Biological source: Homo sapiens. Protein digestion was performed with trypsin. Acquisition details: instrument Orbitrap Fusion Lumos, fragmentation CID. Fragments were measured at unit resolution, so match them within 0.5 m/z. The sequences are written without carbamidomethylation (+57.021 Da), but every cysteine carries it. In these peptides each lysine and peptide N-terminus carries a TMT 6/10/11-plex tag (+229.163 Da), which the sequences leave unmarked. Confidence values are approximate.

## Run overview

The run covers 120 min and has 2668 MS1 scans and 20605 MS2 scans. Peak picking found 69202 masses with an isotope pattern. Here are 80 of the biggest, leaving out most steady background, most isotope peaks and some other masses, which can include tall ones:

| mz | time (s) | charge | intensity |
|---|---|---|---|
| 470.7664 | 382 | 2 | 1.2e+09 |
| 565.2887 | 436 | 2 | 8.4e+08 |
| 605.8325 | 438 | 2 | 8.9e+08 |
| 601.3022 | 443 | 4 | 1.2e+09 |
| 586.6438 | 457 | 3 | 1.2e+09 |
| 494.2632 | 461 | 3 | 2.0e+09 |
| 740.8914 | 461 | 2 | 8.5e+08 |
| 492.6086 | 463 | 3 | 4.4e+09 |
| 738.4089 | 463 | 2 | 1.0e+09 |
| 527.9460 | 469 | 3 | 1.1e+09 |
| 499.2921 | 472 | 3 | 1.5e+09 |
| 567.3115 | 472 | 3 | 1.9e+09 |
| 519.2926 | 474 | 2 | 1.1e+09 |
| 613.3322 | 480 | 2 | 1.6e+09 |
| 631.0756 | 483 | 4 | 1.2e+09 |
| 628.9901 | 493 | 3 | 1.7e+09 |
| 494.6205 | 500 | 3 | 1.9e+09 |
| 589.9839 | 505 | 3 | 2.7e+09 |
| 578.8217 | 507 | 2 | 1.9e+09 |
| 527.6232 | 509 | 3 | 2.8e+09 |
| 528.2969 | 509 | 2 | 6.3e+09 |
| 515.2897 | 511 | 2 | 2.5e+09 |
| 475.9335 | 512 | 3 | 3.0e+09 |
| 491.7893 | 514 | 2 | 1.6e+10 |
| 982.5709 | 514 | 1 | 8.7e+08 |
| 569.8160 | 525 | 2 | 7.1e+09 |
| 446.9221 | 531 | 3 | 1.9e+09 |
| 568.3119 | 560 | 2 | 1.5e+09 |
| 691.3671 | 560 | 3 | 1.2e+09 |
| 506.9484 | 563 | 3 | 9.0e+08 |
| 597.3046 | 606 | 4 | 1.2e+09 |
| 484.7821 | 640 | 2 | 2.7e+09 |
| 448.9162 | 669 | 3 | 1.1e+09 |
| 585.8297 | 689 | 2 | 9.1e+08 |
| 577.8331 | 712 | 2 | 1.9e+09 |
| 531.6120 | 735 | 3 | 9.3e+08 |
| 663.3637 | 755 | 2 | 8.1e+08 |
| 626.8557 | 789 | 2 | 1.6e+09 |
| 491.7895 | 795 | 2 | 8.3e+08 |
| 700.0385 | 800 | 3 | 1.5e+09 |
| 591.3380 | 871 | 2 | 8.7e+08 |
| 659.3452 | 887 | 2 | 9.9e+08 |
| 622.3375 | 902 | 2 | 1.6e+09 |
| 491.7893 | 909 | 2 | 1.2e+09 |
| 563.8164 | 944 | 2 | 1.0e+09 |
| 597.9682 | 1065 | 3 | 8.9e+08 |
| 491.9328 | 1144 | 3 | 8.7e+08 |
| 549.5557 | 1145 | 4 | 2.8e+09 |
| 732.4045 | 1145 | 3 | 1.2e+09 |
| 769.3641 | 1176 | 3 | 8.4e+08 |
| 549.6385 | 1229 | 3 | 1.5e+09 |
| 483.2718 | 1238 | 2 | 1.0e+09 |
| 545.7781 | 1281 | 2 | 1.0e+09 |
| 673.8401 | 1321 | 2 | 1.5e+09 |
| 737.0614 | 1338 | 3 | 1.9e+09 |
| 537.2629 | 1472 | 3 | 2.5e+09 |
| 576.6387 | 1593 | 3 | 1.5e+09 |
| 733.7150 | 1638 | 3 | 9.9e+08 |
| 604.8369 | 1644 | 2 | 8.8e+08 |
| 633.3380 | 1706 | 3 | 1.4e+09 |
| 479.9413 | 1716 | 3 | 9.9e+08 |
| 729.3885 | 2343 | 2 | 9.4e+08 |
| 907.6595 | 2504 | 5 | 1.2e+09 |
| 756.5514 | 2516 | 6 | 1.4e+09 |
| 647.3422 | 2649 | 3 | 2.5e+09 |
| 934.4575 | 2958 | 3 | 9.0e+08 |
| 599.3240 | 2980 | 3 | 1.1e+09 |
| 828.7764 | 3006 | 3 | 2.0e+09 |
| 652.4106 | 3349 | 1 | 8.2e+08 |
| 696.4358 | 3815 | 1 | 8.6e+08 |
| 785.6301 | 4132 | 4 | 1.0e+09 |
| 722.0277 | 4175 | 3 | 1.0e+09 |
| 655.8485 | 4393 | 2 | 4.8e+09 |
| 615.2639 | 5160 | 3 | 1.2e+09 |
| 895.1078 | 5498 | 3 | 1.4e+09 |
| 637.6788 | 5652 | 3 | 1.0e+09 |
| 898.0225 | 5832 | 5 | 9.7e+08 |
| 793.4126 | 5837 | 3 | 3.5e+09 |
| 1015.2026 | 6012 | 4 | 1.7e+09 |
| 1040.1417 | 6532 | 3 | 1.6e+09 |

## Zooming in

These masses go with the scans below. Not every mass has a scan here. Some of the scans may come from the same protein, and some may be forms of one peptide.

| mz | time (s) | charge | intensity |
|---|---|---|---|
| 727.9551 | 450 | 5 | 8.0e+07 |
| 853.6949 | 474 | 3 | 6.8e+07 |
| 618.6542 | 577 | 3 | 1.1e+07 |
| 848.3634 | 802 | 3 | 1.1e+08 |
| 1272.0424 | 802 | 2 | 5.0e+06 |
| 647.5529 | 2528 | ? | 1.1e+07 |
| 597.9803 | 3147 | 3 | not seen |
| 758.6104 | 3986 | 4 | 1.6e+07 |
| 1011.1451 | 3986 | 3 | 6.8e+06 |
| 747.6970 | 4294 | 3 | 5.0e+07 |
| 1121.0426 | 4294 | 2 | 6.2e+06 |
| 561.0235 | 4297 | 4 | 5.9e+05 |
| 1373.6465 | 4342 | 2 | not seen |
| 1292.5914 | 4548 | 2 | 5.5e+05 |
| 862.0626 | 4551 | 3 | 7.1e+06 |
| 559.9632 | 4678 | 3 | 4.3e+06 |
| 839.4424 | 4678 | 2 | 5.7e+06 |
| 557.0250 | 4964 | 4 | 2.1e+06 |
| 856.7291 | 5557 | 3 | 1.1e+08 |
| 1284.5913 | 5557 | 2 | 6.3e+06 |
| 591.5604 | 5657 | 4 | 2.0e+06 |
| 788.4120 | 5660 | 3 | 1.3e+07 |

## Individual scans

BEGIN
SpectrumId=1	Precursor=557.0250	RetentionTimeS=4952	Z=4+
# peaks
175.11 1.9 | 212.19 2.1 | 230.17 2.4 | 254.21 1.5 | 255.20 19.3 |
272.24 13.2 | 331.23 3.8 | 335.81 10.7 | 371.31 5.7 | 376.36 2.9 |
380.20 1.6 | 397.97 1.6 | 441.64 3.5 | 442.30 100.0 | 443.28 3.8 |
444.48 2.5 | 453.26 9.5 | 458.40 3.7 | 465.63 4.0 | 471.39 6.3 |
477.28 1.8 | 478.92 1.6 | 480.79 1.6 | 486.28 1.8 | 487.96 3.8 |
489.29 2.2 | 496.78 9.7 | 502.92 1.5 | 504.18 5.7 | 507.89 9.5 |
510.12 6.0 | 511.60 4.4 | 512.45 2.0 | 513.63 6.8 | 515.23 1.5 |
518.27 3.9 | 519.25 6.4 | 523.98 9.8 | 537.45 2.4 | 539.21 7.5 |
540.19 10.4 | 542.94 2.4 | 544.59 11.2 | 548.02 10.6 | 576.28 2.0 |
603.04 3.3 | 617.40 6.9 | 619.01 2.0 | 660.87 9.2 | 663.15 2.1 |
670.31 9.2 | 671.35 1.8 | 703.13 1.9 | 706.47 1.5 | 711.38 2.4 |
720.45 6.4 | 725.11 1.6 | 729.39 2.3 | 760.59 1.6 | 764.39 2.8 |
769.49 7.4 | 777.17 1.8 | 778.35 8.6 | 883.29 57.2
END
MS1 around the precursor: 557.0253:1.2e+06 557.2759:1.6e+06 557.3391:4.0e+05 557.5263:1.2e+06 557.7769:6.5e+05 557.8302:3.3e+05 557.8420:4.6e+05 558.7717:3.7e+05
Top candidate: AGMSSNQSISS[Phospho]PVLDAVPR
Confidence in the match: toss-up, 50%
Close rivals: AGMSSNQSIS[Phospho]SPVLDAVPR (toss-up, 45%)
From: Serine/arginine repetitive matrix protein 2 (SRRM2, Q9UQ35)
Labelled peaks (best match): 255.20 y2-NH3; 272.24 y2; 335.81 y6++; 371.31 y3; 442.30 y4; 443.28 y4 13C; 453.26 b7++; 489.29 b3; 496.78 b8++; 544.59 b9-H2O++; 576.28 b4; 617.40 y11++; 660.87 y12++; 670.31 y6; 671.35 y6 13C; 769.49 y7; 778.35 b13++; 883.29 b15-H2O++

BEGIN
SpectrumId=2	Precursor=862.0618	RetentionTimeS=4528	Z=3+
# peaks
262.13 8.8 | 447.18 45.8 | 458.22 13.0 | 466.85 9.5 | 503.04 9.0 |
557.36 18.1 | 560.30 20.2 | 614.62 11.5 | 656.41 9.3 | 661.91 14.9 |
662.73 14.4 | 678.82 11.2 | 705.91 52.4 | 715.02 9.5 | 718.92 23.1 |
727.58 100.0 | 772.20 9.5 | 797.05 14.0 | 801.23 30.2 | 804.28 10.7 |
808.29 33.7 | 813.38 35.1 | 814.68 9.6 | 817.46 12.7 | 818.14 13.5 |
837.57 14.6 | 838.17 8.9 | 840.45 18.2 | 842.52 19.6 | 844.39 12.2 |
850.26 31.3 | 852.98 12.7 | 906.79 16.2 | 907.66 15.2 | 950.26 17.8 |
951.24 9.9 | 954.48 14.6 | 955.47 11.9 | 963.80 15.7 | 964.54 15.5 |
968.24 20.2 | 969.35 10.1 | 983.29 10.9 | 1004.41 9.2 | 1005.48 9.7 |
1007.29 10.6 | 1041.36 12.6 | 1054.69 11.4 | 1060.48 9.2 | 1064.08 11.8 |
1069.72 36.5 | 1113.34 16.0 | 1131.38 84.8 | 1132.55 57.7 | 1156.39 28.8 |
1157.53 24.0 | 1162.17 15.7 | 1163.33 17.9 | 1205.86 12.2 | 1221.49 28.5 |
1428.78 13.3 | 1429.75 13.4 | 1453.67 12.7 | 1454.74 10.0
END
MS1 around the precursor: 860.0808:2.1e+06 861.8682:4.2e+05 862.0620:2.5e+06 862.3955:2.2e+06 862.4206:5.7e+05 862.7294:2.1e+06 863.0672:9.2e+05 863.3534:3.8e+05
Top candidate: FQSDSSSYPTVDSNS[Phospho]LLGQSR
Confidence in the match: very likely, 95%
Close rivals: FQSDSSSYPTVDS[Phospho]NSLLGQSR (long shot, 5%)
From: Serine/arginine repetitive matrix protein 2 (SRRM2, Q9UQ35)
Labelled peaks (best match): 262.13 y2; 447.18 y4; 560.30 y5; 656.41 b10-H2O++ or y6-NH3; 678.82 y12++; 705.91 b11-H2O++; 715.02 b11++; 727.58 y13++; 772.20 b12++; 840.45 y7; 954.48 y8; 963.80 b16-H3PO4++; 968.24 b7; 969.35 b7 13C; 1041.36 y9; 1060.48 b17-H2O++; 1069.72 b17++; 1113.34 b8-H2O or b19-H3PO4++; 1131.38 b8; 1132.55 b8 13C; 1156.39 y10; 1157.53 y10 13C; 1162.17 b19++; 1205.86 b20++; 1428.78 b11; 1429.75 b11 13C; 1453.67 y13; 1454.74 y13 13C

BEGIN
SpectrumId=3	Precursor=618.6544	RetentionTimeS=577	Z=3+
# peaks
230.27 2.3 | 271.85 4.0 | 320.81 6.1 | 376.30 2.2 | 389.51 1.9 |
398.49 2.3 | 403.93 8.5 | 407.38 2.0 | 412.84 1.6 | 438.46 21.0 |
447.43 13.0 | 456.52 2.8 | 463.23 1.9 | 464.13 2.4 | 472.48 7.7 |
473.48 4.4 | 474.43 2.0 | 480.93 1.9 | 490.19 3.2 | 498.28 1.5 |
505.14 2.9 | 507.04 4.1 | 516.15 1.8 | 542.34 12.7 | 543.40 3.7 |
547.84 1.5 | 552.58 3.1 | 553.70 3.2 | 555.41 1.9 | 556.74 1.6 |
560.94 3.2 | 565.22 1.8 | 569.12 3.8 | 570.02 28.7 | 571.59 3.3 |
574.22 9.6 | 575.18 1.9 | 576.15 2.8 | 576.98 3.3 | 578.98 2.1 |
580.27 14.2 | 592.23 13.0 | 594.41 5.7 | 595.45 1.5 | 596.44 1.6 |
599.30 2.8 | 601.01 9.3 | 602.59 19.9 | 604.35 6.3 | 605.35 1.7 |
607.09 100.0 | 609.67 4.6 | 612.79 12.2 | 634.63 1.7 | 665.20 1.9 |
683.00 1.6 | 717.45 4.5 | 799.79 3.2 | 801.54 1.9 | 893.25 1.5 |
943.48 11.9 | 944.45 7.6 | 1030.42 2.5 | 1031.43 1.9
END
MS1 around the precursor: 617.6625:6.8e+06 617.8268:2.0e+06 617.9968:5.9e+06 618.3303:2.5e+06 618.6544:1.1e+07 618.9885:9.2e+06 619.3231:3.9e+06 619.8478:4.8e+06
Top candidate: SRS[Phospho]PSSPELNNK
Confidence in the match: toss-up, 60%
Close rivals: SRSPSS[Phospho]PELNNK (long shot, 20%); S[Phospho]RSPSSPELNNK (long shot, 10%); SRSPS[Phospho]SPELNNK (long shot, 5%)
From: Serine/arginine repetitive matrix protein 2 (SRRM2, Q9UQ35)
Labelled peaks (best match): 271.85 b3-H3PO4++; 376.30 y1; 403.93 b5-H2O++; 407.38 b6-H3PO4++; 447.43 b6-H2O++; 490.19 y2; 542.34 b3-H3PO4; 543.40 b3-H3PO4 13C; 576.98 b9-H3PO4++; 604.35 y3; 605.35 y3 13C; 612.79 precursor-H2O+++; 717.45 y4; 943.48 y6; 944.45 y6 13C; 1030.42 y7; 1031.43 y7 13C

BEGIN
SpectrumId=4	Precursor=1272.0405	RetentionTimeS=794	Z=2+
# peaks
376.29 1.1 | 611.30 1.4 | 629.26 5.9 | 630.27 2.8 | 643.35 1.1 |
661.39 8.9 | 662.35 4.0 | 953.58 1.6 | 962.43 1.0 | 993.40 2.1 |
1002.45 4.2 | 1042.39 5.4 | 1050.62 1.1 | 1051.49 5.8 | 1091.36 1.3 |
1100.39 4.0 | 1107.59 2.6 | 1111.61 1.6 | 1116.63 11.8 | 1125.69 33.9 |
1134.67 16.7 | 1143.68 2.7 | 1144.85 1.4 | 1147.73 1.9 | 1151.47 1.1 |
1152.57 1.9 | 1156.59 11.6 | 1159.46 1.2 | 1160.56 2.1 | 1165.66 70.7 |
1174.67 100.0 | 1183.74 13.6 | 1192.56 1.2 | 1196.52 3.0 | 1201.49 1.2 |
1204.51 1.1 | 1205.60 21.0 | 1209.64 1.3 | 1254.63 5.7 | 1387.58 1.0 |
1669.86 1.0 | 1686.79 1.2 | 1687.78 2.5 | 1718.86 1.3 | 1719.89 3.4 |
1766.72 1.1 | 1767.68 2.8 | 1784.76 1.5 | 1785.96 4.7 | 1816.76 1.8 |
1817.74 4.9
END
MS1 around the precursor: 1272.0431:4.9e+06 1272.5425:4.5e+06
Top candidate: DGSGT[Phospho]PSRHSLSGS[Phospho]S[Phospho]PGMK
Confidence in the match: long shot, 15%
Close rivals: DGSGT[Phospho]PSRHSLS[Phospho]GSS[Phospho]PGMK (long shot, 15%); DGSGT[Phospho]PSRHS[Phospho]LSGSS[Phospho]PGMK (long shot, 10%); DGSGT[Phospho]PS[Phospho]RHSLSGSS[Phospho]PGMK (long shot, 10%)
From: Serine/arginine repetitive matrix protein 2 (SRRM2, Q9UQ35), if the peptide is right
Labelled peaks (best match): 376.29 y1; 629.26 b5-H3PO4; 630.27 b5-H3PO4 13C; 661.39 y4; 662.35 y4 13C; 1100.39 y18++; 1204.51 b9; 1687.78 a14; 1718.86 y14-H3PO4; 1719.89 y13; 1784.76 b15-H3PO4

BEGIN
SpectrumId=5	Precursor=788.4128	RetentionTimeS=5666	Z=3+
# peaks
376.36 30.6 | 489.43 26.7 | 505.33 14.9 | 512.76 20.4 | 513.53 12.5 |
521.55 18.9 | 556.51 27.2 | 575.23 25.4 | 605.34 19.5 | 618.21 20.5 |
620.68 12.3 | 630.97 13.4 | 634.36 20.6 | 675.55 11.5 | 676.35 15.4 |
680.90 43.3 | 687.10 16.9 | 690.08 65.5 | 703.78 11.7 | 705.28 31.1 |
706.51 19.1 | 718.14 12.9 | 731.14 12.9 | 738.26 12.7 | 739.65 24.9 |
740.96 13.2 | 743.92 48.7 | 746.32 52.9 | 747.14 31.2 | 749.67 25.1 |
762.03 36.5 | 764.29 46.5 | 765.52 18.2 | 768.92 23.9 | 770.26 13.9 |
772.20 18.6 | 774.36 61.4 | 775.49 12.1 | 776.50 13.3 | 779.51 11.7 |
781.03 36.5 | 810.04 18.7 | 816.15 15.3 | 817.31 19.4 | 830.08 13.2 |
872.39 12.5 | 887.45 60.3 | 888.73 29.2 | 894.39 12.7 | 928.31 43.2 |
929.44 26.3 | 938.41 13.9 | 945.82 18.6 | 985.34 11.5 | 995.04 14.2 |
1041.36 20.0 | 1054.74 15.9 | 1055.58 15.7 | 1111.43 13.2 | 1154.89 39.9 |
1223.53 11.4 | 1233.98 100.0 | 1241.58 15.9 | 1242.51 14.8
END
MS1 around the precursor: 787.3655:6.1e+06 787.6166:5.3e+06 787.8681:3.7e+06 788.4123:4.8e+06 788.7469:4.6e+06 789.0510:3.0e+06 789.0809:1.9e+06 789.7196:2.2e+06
Top candidate: SEEPAGQILSHLS[Phospho]SELK
Confidence in the match: very likely, 90%
Close rivals: SEEPAGQILSHLSS[Phospho]ELK (long shot, 5%)
From: Serine/arginine repetitive matrix protein 2 (SRRM2, Q9UQ35)
Labelled peaks (best match): 376.36 y1; 489.43 y2; 521.55 b8++; 556.51 y8-H3PO4++; 575.23 b3; 605.34 y8++; 618.21 y3; 680.90 b11-H2O++; 690.08 b11++; 705.28 y4; 746.32 b12++; 762.03 y12-H3PO4++; 774.36 y5-H3PO4; 775.49 y5-H3PO4 13C; 781.03 b13-H3PO4++; 830.08 b13++; 872.39 y5; 887.45 y6-H3PO4; 928.31 b7; 929.44 b7 13C; 985.34 y6; 1041.36 b8; 1241.58 b10; 1242.51 b10 13C

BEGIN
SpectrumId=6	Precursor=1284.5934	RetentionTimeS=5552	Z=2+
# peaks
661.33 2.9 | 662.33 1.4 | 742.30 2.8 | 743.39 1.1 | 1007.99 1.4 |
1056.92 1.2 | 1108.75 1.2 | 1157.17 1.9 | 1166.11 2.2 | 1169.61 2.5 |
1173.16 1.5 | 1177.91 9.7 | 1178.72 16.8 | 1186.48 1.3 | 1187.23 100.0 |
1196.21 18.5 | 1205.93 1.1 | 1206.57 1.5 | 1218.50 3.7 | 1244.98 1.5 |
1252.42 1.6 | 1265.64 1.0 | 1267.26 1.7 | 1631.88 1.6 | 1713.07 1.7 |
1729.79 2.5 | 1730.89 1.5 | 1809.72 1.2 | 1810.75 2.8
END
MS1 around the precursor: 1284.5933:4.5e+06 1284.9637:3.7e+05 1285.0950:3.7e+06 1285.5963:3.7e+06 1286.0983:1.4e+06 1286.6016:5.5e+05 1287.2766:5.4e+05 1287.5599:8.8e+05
Top candidate: ELSNS[Phospho]PLRENSFGS[Phospho]PLEFR
Confidence in the match: toss-up, 55%
Close rivals: ELS[Phospho]NSPLRENSFGS[Phospho]PLEFR (long shot, 15%); ELSNS[Phospho]PLRENS[Phospho]FGSPLEFR (long shot, 10%)
From: Serine/arginine repetitive matrix protein 2 (SRRM2, Q9UQ35), if the peptide is right
Labelled peaks (best match): 661.33 y5; 662.33 y5 13C; 742.30 b5-H3PO4; 743.39 b5-H3PO4 13C; 1108.75 b8-H3PO4; 1178.72 a8; 1809.72 b14-H3PO4

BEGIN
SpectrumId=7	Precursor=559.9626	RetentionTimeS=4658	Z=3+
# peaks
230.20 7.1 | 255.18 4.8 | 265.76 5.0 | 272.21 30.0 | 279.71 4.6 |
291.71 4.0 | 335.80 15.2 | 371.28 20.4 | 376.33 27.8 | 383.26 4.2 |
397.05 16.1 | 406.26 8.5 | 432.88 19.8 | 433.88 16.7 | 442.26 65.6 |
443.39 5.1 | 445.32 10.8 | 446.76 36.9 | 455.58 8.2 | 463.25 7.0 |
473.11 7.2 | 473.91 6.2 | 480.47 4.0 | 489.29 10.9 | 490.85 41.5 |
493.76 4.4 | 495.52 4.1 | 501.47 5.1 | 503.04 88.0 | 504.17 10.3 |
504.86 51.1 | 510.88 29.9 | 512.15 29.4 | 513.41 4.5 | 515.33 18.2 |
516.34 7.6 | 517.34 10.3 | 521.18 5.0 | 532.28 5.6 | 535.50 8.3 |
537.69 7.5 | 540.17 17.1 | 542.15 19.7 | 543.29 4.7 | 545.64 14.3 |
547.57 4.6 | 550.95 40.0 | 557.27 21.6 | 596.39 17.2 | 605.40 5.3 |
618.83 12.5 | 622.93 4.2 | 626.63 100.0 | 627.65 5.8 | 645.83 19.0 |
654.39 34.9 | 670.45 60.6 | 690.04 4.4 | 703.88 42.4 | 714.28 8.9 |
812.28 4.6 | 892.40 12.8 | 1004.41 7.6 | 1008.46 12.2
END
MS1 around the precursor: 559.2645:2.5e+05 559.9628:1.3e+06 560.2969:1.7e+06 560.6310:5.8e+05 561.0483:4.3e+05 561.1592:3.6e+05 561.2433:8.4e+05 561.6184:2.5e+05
Top candidate: QSISS[Phospho]PVLDAVPR
Confidence in the match: likely, 75%
Close rivals: QSIS[Phospho]SPVLDAVPR (long shot, 10%); QS[Phospho]ISSPVLDAVPR (long shot, 5%)
From: Serine/arginine repetitive matrix protein 2 (SRRM2, Q9UQ35)
Labelled peaks (best match): 255.18 y2-NH3; 272.21 y2; 335.80 y6++; 371.28 y3; 376.33 y7-H2O++; 406.26 b6-H3PO4++; 442.26 y4; 443.39 y4 13C; 445.32 b2; 455.58 b6++ or b7-H3PO4++; 504.86 b7++; 517.34 y9++; 557.27 y5; 605.40 b10-H3PO4++; 618.83 b9++; 654.39 b10++; 670.45 y6; 703.88 b11++; 812.28 b5; 892.40 b6-NH3; 1008.46 b7

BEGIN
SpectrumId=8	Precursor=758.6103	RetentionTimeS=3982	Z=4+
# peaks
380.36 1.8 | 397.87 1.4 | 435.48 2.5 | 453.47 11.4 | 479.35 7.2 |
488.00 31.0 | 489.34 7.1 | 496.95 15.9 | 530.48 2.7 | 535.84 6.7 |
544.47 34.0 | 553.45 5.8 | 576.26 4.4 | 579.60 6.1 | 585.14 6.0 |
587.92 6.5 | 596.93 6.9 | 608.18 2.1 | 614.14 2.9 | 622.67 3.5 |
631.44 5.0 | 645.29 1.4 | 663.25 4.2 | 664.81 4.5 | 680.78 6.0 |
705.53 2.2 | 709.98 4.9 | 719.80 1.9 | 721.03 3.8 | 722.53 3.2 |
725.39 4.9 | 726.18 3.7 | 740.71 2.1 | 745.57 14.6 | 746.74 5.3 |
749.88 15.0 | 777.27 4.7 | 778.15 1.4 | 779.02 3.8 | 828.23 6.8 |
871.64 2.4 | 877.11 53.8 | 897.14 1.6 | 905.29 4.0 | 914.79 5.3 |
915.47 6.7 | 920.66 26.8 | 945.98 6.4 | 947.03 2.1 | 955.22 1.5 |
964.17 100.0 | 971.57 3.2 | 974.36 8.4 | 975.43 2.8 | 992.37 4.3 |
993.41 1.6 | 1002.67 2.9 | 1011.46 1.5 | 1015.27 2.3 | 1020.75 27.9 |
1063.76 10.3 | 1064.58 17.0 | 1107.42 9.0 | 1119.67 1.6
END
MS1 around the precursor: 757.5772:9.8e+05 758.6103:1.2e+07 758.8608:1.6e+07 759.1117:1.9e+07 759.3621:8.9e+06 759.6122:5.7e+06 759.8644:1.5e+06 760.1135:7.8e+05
Top candidate: AGMSSNQSISSPVLDAVPRT[Phospho]PS[Phospho]RER
Confidence in the match: very likely, 90%
From: Serine/arginine repetitive matrix protein 2 (SRRM2, Q9UQ35)
Labelled peaks: 453.47 y6++ or b7++; 489.34 b3; 496.95 b8++; 576.26 b4; 663.25 b5; 777.27 b6; 778.15 b6 13C; 779.02 y12++; 871.64 y15-H3PO4++; 877.11 y14++; 920.66 y15++; 964.17 y16++; 971.57 y17-H3PO4++; 974.36 b8-H2O; 992.37 b8; 993.41 b8 13C; 1020.75 y17++; 1063.76 y18++ or b19++

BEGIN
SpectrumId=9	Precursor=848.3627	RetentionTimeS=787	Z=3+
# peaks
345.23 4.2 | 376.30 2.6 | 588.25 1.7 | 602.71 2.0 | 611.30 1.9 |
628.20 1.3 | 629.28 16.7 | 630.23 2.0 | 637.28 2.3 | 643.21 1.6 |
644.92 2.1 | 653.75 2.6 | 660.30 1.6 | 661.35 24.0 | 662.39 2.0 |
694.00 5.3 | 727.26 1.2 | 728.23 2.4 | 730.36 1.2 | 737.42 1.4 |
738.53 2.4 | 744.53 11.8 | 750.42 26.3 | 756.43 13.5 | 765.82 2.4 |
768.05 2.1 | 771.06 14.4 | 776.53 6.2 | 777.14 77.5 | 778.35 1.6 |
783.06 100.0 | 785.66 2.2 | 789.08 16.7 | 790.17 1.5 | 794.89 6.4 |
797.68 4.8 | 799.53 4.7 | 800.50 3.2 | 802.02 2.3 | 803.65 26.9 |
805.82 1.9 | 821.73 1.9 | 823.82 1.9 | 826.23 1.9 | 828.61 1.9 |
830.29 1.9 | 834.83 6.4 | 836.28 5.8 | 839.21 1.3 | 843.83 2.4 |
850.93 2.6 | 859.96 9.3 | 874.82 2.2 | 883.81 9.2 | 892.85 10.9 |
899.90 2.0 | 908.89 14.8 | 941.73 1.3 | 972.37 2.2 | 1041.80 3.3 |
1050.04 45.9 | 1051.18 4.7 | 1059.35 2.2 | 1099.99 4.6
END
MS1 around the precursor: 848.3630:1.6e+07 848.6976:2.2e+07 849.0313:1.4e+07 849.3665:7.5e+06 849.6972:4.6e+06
Top candidate: DGSGT[Phospho]PSRHS[Phospho]LSGSS[Phospho]PGMK
Confidence in the match: toss-up, 55%
Close rivals: DGS[Phospho]GTPSRHS[Phospho]LSGSS[Phospho]PGMK (long shot, 15%); DGSGT[Phospho]PS[Phospho]RHSLSGSS[Phospho]PGMK (long shot, 10%)
From: Serine/arginine repetitive matrix protein 2 (SRRM2, Q9UQ35), if the peptide is right
Labelled peaks (best match): 345.23 b1; 376.30 y1; 602.71 b9++; 629.28 b5-H3PO4; 630.23 b5-H3PO4 13C; 637.28 b10-H3PO4++; 661.35 y4; 662.39 y4 13C; 694.00 b11-H3PO4++; 765.82 b13-H3PO4++; 768.05 y12-H3PO4++; 777.14 b12-H2O++; 859.96 y14-H3PO4++; 892.85 b15-H3PO4++; 908.89 y14++; 972.37 y7; 1059.35 y8; 1099.99 y18++

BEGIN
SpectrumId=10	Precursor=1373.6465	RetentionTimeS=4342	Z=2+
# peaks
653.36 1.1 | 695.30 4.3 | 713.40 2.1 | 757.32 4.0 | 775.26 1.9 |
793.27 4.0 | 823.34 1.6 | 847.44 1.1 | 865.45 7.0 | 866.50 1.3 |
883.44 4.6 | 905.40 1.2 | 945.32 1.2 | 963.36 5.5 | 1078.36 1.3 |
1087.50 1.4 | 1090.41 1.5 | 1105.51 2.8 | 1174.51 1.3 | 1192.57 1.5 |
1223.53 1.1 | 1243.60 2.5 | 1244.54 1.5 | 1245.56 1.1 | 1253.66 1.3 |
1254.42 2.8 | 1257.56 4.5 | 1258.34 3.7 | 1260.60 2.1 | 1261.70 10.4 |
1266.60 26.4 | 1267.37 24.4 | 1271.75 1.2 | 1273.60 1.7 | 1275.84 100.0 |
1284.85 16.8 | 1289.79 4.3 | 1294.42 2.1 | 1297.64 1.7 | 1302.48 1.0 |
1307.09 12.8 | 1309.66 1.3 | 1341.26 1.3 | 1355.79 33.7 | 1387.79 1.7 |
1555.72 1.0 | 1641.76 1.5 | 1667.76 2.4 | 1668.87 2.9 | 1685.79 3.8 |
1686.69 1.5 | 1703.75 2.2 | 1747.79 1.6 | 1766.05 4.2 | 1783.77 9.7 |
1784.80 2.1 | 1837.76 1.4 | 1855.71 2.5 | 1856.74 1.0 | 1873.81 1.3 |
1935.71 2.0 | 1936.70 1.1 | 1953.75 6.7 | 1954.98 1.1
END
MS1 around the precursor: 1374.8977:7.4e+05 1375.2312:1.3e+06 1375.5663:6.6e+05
Top candidate: AGMSSNQSISS[Phospho]PVLDAVPRT[Phospho]PSR
Confidence in the match: toss-up, 55%
Close rivals: AGMSSNQSISS[Phospho]PVLDAVPRTPS[Phospho]R (long shot, 25%)
From: Serine/arginine repetitive matrix protein 2 (SRRM2, Q9UQ35), if the peptide is right
Labelled peaks (best match): 695.30 y6-H3PO4; 793.27 y6; 865.45 y8-H3PO4; 866.50 y8-H3PO4 13C; 963.36 y8; 1105.51 b9; 1192.57 y11-H3PO4; 1261.70 b11-H3PO4; 1289.79 y12-H3PO4; 1668.87 b14; 1685.79 b15-H3PO4; 1686.69 b15-H3PO4 13C; 1783.77 b15; 1784.80 b15 13C; 1935.71 b17-H2O; 1936.70 b17-H2O 13C; 1953.75 b17

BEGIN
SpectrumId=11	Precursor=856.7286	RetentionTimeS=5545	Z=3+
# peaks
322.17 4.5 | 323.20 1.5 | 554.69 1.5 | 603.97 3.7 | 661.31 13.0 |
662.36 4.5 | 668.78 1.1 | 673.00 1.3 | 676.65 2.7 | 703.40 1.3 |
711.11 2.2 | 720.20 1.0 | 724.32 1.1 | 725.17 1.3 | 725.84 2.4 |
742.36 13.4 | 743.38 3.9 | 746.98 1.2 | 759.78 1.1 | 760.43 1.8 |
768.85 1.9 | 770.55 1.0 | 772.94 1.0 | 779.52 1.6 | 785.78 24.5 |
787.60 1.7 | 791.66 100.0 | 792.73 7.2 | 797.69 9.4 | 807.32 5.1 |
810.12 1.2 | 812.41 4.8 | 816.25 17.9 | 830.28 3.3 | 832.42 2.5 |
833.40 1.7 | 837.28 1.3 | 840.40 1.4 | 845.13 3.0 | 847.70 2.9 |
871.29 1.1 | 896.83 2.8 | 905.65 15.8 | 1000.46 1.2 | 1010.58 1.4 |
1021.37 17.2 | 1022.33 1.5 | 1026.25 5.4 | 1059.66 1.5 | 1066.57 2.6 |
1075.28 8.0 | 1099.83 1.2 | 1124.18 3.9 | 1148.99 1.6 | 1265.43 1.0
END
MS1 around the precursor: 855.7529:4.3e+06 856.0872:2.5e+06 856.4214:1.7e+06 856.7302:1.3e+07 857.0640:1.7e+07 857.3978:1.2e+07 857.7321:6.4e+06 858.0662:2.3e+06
Top candidate: ELSNS[Phospho]PLRENSFGS[Phospho]PLEFR
Confidence in the match: likely, 80%
Close rivals: ELS[Phospho]NSPLRENSFGS[Phospho]PLEFR (long shot, 15%)
From: Serine/arginine repetitive matrix protein 2 (SRRM2, Q9UQ35)
Labelled peaks (best match): 322.17 y2; 603.97 b8++; 661.31 y5; 662.36 y5 13C; 676.65 b10-H3PO4++; 711.11 y12-H3PO4++; 742.36 b5-H3PO4; 743.38 b5-H3PO4 13C; 807.32 y13-H2O++; 812.41 a5; 816.25 y13++ or y14-H3PO4++; 905.65 b14-H3PO4++; 1021.37 y9-H3PO4; 1022.33 y9-H3PO4 13C; 1075.28 b17-H3PO4++; 1124.18 b17++

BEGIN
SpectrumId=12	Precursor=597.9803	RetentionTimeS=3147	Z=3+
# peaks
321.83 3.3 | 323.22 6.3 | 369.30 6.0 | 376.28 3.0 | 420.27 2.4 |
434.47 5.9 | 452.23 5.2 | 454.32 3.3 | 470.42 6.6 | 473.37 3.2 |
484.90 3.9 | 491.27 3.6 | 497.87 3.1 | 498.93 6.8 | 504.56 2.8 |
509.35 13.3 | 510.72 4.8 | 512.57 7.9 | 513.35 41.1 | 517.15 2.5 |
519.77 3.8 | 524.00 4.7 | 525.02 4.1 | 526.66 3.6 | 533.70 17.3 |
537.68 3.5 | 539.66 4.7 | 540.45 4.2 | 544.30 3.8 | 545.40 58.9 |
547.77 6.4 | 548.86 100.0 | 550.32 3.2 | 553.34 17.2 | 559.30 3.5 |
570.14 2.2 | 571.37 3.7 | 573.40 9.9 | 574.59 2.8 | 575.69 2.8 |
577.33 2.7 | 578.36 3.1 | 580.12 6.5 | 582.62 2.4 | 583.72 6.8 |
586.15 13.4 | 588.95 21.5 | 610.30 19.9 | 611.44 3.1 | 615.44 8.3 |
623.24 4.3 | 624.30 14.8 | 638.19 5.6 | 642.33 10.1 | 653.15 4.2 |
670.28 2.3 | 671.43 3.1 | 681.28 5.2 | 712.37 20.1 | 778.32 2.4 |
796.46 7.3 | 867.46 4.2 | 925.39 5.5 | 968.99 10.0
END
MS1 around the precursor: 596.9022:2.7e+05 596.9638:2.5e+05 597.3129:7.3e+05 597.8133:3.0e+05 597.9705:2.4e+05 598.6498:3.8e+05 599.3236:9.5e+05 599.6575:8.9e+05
Top candidate: MALPPQEDATAS[Dehydrated]PPR
Confidence in the match: very likely, 90%
From: Serine/arginine repetitive matrix protein 2 (SRRM2, Q9UQ35)
Labelled peaks: 369.30 y3; 420.27 y4-H2O; 509.35 y5; 545.40 b3; 610.30 y6; 611.44 y6 13C; 615.44 y12-H2O++; 624.30 y12++; 642.33 b10++ or b4; 712.37 b12++; 796.46 y8; 867.46 b6

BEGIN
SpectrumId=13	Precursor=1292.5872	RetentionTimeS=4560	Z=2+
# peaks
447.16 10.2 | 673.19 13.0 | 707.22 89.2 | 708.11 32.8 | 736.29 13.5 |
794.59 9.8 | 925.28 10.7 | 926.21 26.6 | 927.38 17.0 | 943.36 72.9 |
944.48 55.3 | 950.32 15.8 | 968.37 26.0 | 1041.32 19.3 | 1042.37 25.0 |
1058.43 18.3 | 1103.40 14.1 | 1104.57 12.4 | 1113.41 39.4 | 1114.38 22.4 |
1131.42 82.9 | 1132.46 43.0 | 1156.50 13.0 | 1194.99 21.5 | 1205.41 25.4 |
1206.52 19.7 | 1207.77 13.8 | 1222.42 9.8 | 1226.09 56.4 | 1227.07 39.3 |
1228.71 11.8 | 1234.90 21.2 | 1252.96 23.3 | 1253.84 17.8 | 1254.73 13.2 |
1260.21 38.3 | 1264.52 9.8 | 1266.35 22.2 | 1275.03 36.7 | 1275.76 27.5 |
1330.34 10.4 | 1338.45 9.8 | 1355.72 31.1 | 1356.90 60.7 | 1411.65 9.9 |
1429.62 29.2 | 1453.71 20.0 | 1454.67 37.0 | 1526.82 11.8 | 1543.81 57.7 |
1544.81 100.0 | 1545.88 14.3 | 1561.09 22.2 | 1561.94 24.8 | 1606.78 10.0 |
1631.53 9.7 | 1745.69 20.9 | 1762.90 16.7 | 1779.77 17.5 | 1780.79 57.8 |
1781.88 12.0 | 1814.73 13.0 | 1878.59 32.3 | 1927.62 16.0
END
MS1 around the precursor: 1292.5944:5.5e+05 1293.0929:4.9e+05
Same neutral mass as scan 2, in a different charge state. A modification may sit on another residue here, which would move the fragments between the two sites. Shared peaks include scan 2's b7, b8, y9, y10 and y13.
Top candidate: FQSDSSSYPTVDSNSLLGQS[Phospho]R
Confidence in the match: toss-up, 55%
Close rivals: FQSDSSSYPTVDSNS[Phospho]LLGQSR (long shot, 30%); FQSDSSSYPTVDS[Phospho]NSLLGQSR (long shot, 5%)
From: Serine/arginine repetitive matrix protein 2 (SRRM2, Q9UQ35)
Labelled peaks (best match): 707.22 b4; 708.11 b4 13C; 736.29 y6-NH3; 943.36 y9-H3PO4; 944.48 y9-H3PO4 13C; 950.32 b7-H2O; 968.37 b7; 1041.32 y9; 1058.43 y10-H3PO4; 1103.40 a8; 1113.41 b8-H2O; 1131.42 b8; 1132.46 b8 13C; 1156.50 y10; 1228.71 b9; 1338.45 y12-H2O; 1355.72 y13-H3PO4; 1411.65 b11-NH3; 1453.71 y13; 1543.81 b12; 1779.77 y17-H3PO4; 1814.73 b15-NH3

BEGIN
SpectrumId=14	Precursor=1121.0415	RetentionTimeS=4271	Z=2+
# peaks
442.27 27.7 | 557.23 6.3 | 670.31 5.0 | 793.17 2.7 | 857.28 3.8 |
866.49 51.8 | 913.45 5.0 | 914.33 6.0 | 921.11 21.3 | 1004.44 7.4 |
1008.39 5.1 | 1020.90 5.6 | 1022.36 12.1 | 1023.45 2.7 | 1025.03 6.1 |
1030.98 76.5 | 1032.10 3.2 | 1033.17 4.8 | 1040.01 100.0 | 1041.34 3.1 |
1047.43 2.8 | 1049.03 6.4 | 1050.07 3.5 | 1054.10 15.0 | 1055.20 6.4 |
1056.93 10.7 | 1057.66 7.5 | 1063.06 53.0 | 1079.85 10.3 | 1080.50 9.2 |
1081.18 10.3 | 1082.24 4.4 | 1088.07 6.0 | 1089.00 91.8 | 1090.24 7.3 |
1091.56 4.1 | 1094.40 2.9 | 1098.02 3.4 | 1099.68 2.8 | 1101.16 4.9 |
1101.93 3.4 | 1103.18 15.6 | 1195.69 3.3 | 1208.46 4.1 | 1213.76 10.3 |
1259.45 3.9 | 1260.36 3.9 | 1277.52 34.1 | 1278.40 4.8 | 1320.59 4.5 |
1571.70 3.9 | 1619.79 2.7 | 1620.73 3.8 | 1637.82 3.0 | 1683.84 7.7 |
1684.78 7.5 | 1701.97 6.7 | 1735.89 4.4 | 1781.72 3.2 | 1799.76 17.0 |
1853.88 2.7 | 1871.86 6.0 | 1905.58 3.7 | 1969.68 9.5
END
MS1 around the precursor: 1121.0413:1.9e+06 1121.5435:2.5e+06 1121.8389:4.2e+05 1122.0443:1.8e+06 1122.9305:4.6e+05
Top candidate: AGM[Oxidation]SSNQSISS[Phospho]PVLDAVPR
Confidence in the match: near certain, 98%
From: Serine/arginine repetitive matrix protein 2 (SRRM2, Q9UQ35)
Labelled peaks: 442.27 y4; 557.23 y5; 670.31 y6; 866.49 y8; 1008.39 b8; 1208.46 b10; 1277.52 b11-H3PO4; 1278.40 b11-H3PO4 13C; 1320.59 y12; 1571.70 b13; 1684.78 b14; 1701.97 b15-H3PO4; 1781.72 b15-H2O; 1799.76 b15; 1853.88 b16-NH3; 1871.86 b17-H3PO4

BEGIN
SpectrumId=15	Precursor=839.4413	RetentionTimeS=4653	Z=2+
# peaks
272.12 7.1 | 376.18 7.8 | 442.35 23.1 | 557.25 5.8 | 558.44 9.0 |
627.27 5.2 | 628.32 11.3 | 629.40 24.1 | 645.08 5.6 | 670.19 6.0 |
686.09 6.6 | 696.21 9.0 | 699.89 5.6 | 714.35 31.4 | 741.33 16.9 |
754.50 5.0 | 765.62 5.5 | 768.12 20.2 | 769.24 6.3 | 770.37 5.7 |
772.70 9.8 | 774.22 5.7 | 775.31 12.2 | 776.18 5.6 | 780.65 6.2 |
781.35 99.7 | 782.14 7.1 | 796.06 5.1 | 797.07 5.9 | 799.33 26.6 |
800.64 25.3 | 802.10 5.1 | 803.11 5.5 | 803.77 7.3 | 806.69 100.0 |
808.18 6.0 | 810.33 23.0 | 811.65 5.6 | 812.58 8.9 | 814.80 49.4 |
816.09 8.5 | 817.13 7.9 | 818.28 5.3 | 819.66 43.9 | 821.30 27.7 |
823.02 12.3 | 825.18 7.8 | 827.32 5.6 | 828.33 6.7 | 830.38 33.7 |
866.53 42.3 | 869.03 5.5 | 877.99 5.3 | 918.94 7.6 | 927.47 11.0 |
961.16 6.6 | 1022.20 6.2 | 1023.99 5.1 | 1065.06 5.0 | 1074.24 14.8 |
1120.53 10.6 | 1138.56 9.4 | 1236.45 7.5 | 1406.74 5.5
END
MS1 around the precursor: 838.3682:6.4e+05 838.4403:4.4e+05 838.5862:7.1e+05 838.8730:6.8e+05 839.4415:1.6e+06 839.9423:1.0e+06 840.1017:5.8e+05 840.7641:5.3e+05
Compared with scan 14, this peptide measures about 563.20 Da lighter. The peaks in common include scan 14's y4, y5 and y8. Moved by the same mass: that scan's b15 to 1236.45 (b9 here).
Top candidate: QSISS[Phospho]PVLDAVPR
Confidence in the match: very likely, 95%
From: Serine/arginine repetitive matrix protein 2 (SRRM2, Q9UQ35)
Labelled peaks: 272.12 y2; 442.35 y4; 557.25 y5; 558.44 b3; 627.27 b4-H2O; 628.32 b4-NH3; 714.35 b5-H3PO4; 811.65 b6-H3PO4; 812.58 b5; 830.38 precursor-H2O++; 866.53 y8; 1120.53 y10; 1138.56 b9-H3PO4; 1236.45 b9; 1406.74 b11

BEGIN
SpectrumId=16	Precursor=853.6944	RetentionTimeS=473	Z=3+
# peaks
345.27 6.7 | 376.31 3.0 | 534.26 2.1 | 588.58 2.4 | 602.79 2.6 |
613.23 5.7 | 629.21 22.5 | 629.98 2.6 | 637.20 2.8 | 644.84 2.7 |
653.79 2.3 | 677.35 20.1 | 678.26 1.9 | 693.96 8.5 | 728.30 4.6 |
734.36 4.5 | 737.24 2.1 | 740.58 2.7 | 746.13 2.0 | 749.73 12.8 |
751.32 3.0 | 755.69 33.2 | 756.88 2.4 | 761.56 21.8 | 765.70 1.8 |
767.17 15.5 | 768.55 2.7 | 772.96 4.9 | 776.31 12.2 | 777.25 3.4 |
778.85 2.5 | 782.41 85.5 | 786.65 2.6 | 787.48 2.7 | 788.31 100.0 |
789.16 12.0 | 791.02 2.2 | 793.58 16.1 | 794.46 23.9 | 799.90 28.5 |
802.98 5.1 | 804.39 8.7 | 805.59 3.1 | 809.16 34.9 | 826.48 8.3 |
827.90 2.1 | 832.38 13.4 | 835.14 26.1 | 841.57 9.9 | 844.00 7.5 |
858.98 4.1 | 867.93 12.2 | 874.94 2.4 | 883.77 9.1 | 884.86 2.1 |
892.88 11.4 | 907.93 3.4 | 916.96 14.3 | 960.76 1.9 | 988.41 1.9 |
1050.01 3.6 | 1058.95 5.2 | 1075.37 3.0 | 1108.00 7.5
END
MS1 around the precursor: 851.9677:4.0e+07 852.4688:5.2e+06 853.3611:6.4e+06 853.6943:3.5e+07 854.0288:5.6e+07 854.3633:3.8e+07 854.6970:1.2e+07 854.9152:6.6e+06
Top candidate: DGSGT[Phospho]PSRHS[Phospho]LSGSS[Phospho]PGM[Oxidation]K
Confidence in the match: likely, 65%
Close rivals: DGS[Phospho]GTPSRHS[Phospho]LSGSS[Phospho]PGM[Oxidation]K (long shot, 15%)
From: Serine/arginine repetitive matrix protein 2 (SRRM2, Q9UQ35), if the peptide is right
Labelled peaks (best match): 345.27 b1; 376.31 y1; 602.79 b9++; 629.21 b5-H3PO4 or y10-H3PO4++; 637.20 b10-H3PO4++; 677.35 y4; 678.26 y4 13C; 693.96 b11-H3PO4++; 737.24 b12-H3PO4++; 809.16 b14-H3PO4++; 826.48 y5-H2O; 867.93 y14-H3PO4++; 892.88 b15-H3PO4++; 916.96 y14++; 988.41 y7; 1058.95 y18-H3PO4++; 1075.37 y8; 1108.00 y18++

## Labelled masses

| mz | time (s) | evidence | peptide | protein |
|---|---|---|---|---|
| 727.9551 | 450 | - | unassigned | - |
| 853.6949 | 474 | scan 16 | DGSGT[Phospho]PSRHS[Phospho]LSGSS[Phospho]PGM[Oxidation]K (uncertain) | SRRM2, if the peptide is right |
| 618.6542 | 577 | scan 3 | SRS[Phospho]PSSPELNNK (site uncertain) | SRRM2 |
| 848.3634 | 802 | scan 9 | DGSGT[Phospho]PSRHS[Phospho]LSGSS[Phospho]PGMK (uncertain) | SRRM2, if the peptide is right |
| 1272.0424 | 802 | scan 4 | DGSGT[Phospho]PSRHSLSGS[Phospho]S[Phospho]PGMK (only a guess) | SRRM2, if the peptide is right |
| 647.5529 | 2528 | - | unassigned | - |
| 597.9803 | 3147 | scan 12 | MALPPQEDATAS[Dehydrated]PPR | SRRM2 |
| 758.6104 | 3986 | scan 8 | AGMSSNQSISSPVLDAVPRT[Phospho]PS[Phospho]RER | SRRM2 |
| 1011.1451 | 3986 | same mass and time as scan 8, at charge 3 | AGMSSNQSISSPVLDAVPRT[Phospho]PS[Phospho]RER | SRRM2 |
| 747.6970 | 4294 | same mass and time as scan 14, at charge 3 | AGM[Oxidation]SSNQSISS[Phospho]PVLDAVPR | SRRM2 |
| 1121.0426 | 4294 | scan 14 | AGM[Oxidation]SSNQSISS[Phospho]PVLDAVPR | SRRM2 |
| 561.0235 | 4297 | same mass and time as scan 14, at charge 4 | AGM[Oxidation]SSNQSISS[Phospho]PVLDAVPR | SRRM2 |
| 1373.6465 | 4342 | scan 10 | AGMSSNQSISS[Phospho]PVLDAVPRT[Phospho]PSR (uncertain) | SRRM2, if the peptide is right |
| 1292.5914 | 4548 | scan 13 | FQSDSSSYPTVDSNSLLGQS[Phospho]R (site uncertain) | SRRM2 |
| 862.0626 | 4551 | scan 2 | FQSDSSSYPTVDSNS[Phospho]LLGQSR (site uncertain) | SRRM2 |
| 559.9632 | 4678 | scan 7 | QSISS[Phospho]PVLDAVPR (site uncertain) | SRRM2 |
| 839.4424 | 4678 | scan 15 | QSISS[Phospho]PVLDAVPR | SRRM2 |
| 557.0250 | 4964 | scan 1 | AGMSSNQSISS[Phospho]PVLDAVPR (site uncertain) | SRRM2 |
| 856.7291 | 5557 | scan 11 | ELSNS[Phospho]PLRENSFGS[Phospho]PLEFR (site uncertain) | SRRM2 |
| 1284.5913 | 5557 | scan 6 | ELSNS[Phospho]PLRENSFGS[Phospho]PLEFR (uncertain) | SRRM2, if the peptide is right |
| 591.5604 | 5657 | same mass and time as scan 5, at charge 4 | SEEPAGQILSHLS[Phospho]SELK (site uncertain) | SRRM2 |
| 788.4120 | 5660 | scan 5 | SEEPAGQILSHLS[Phospho]SELK (site uncertain) | SRRM2 |

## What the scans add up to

- Scans 1, 2, 3, 5, 7, 8, 11, 12, 13, 14 and 15: 8 peptides of Serine/arginine repetitive matrix protein 2 (SRRM2, Q9UQ35). These scans cover residues 1138-1158, 1168-1182, 1245-1261, 1316-1334, 1394-1418 and 1497-1508 of its 2752 residues. Scans 4, 6, 9, 10 and 16 may belong here too.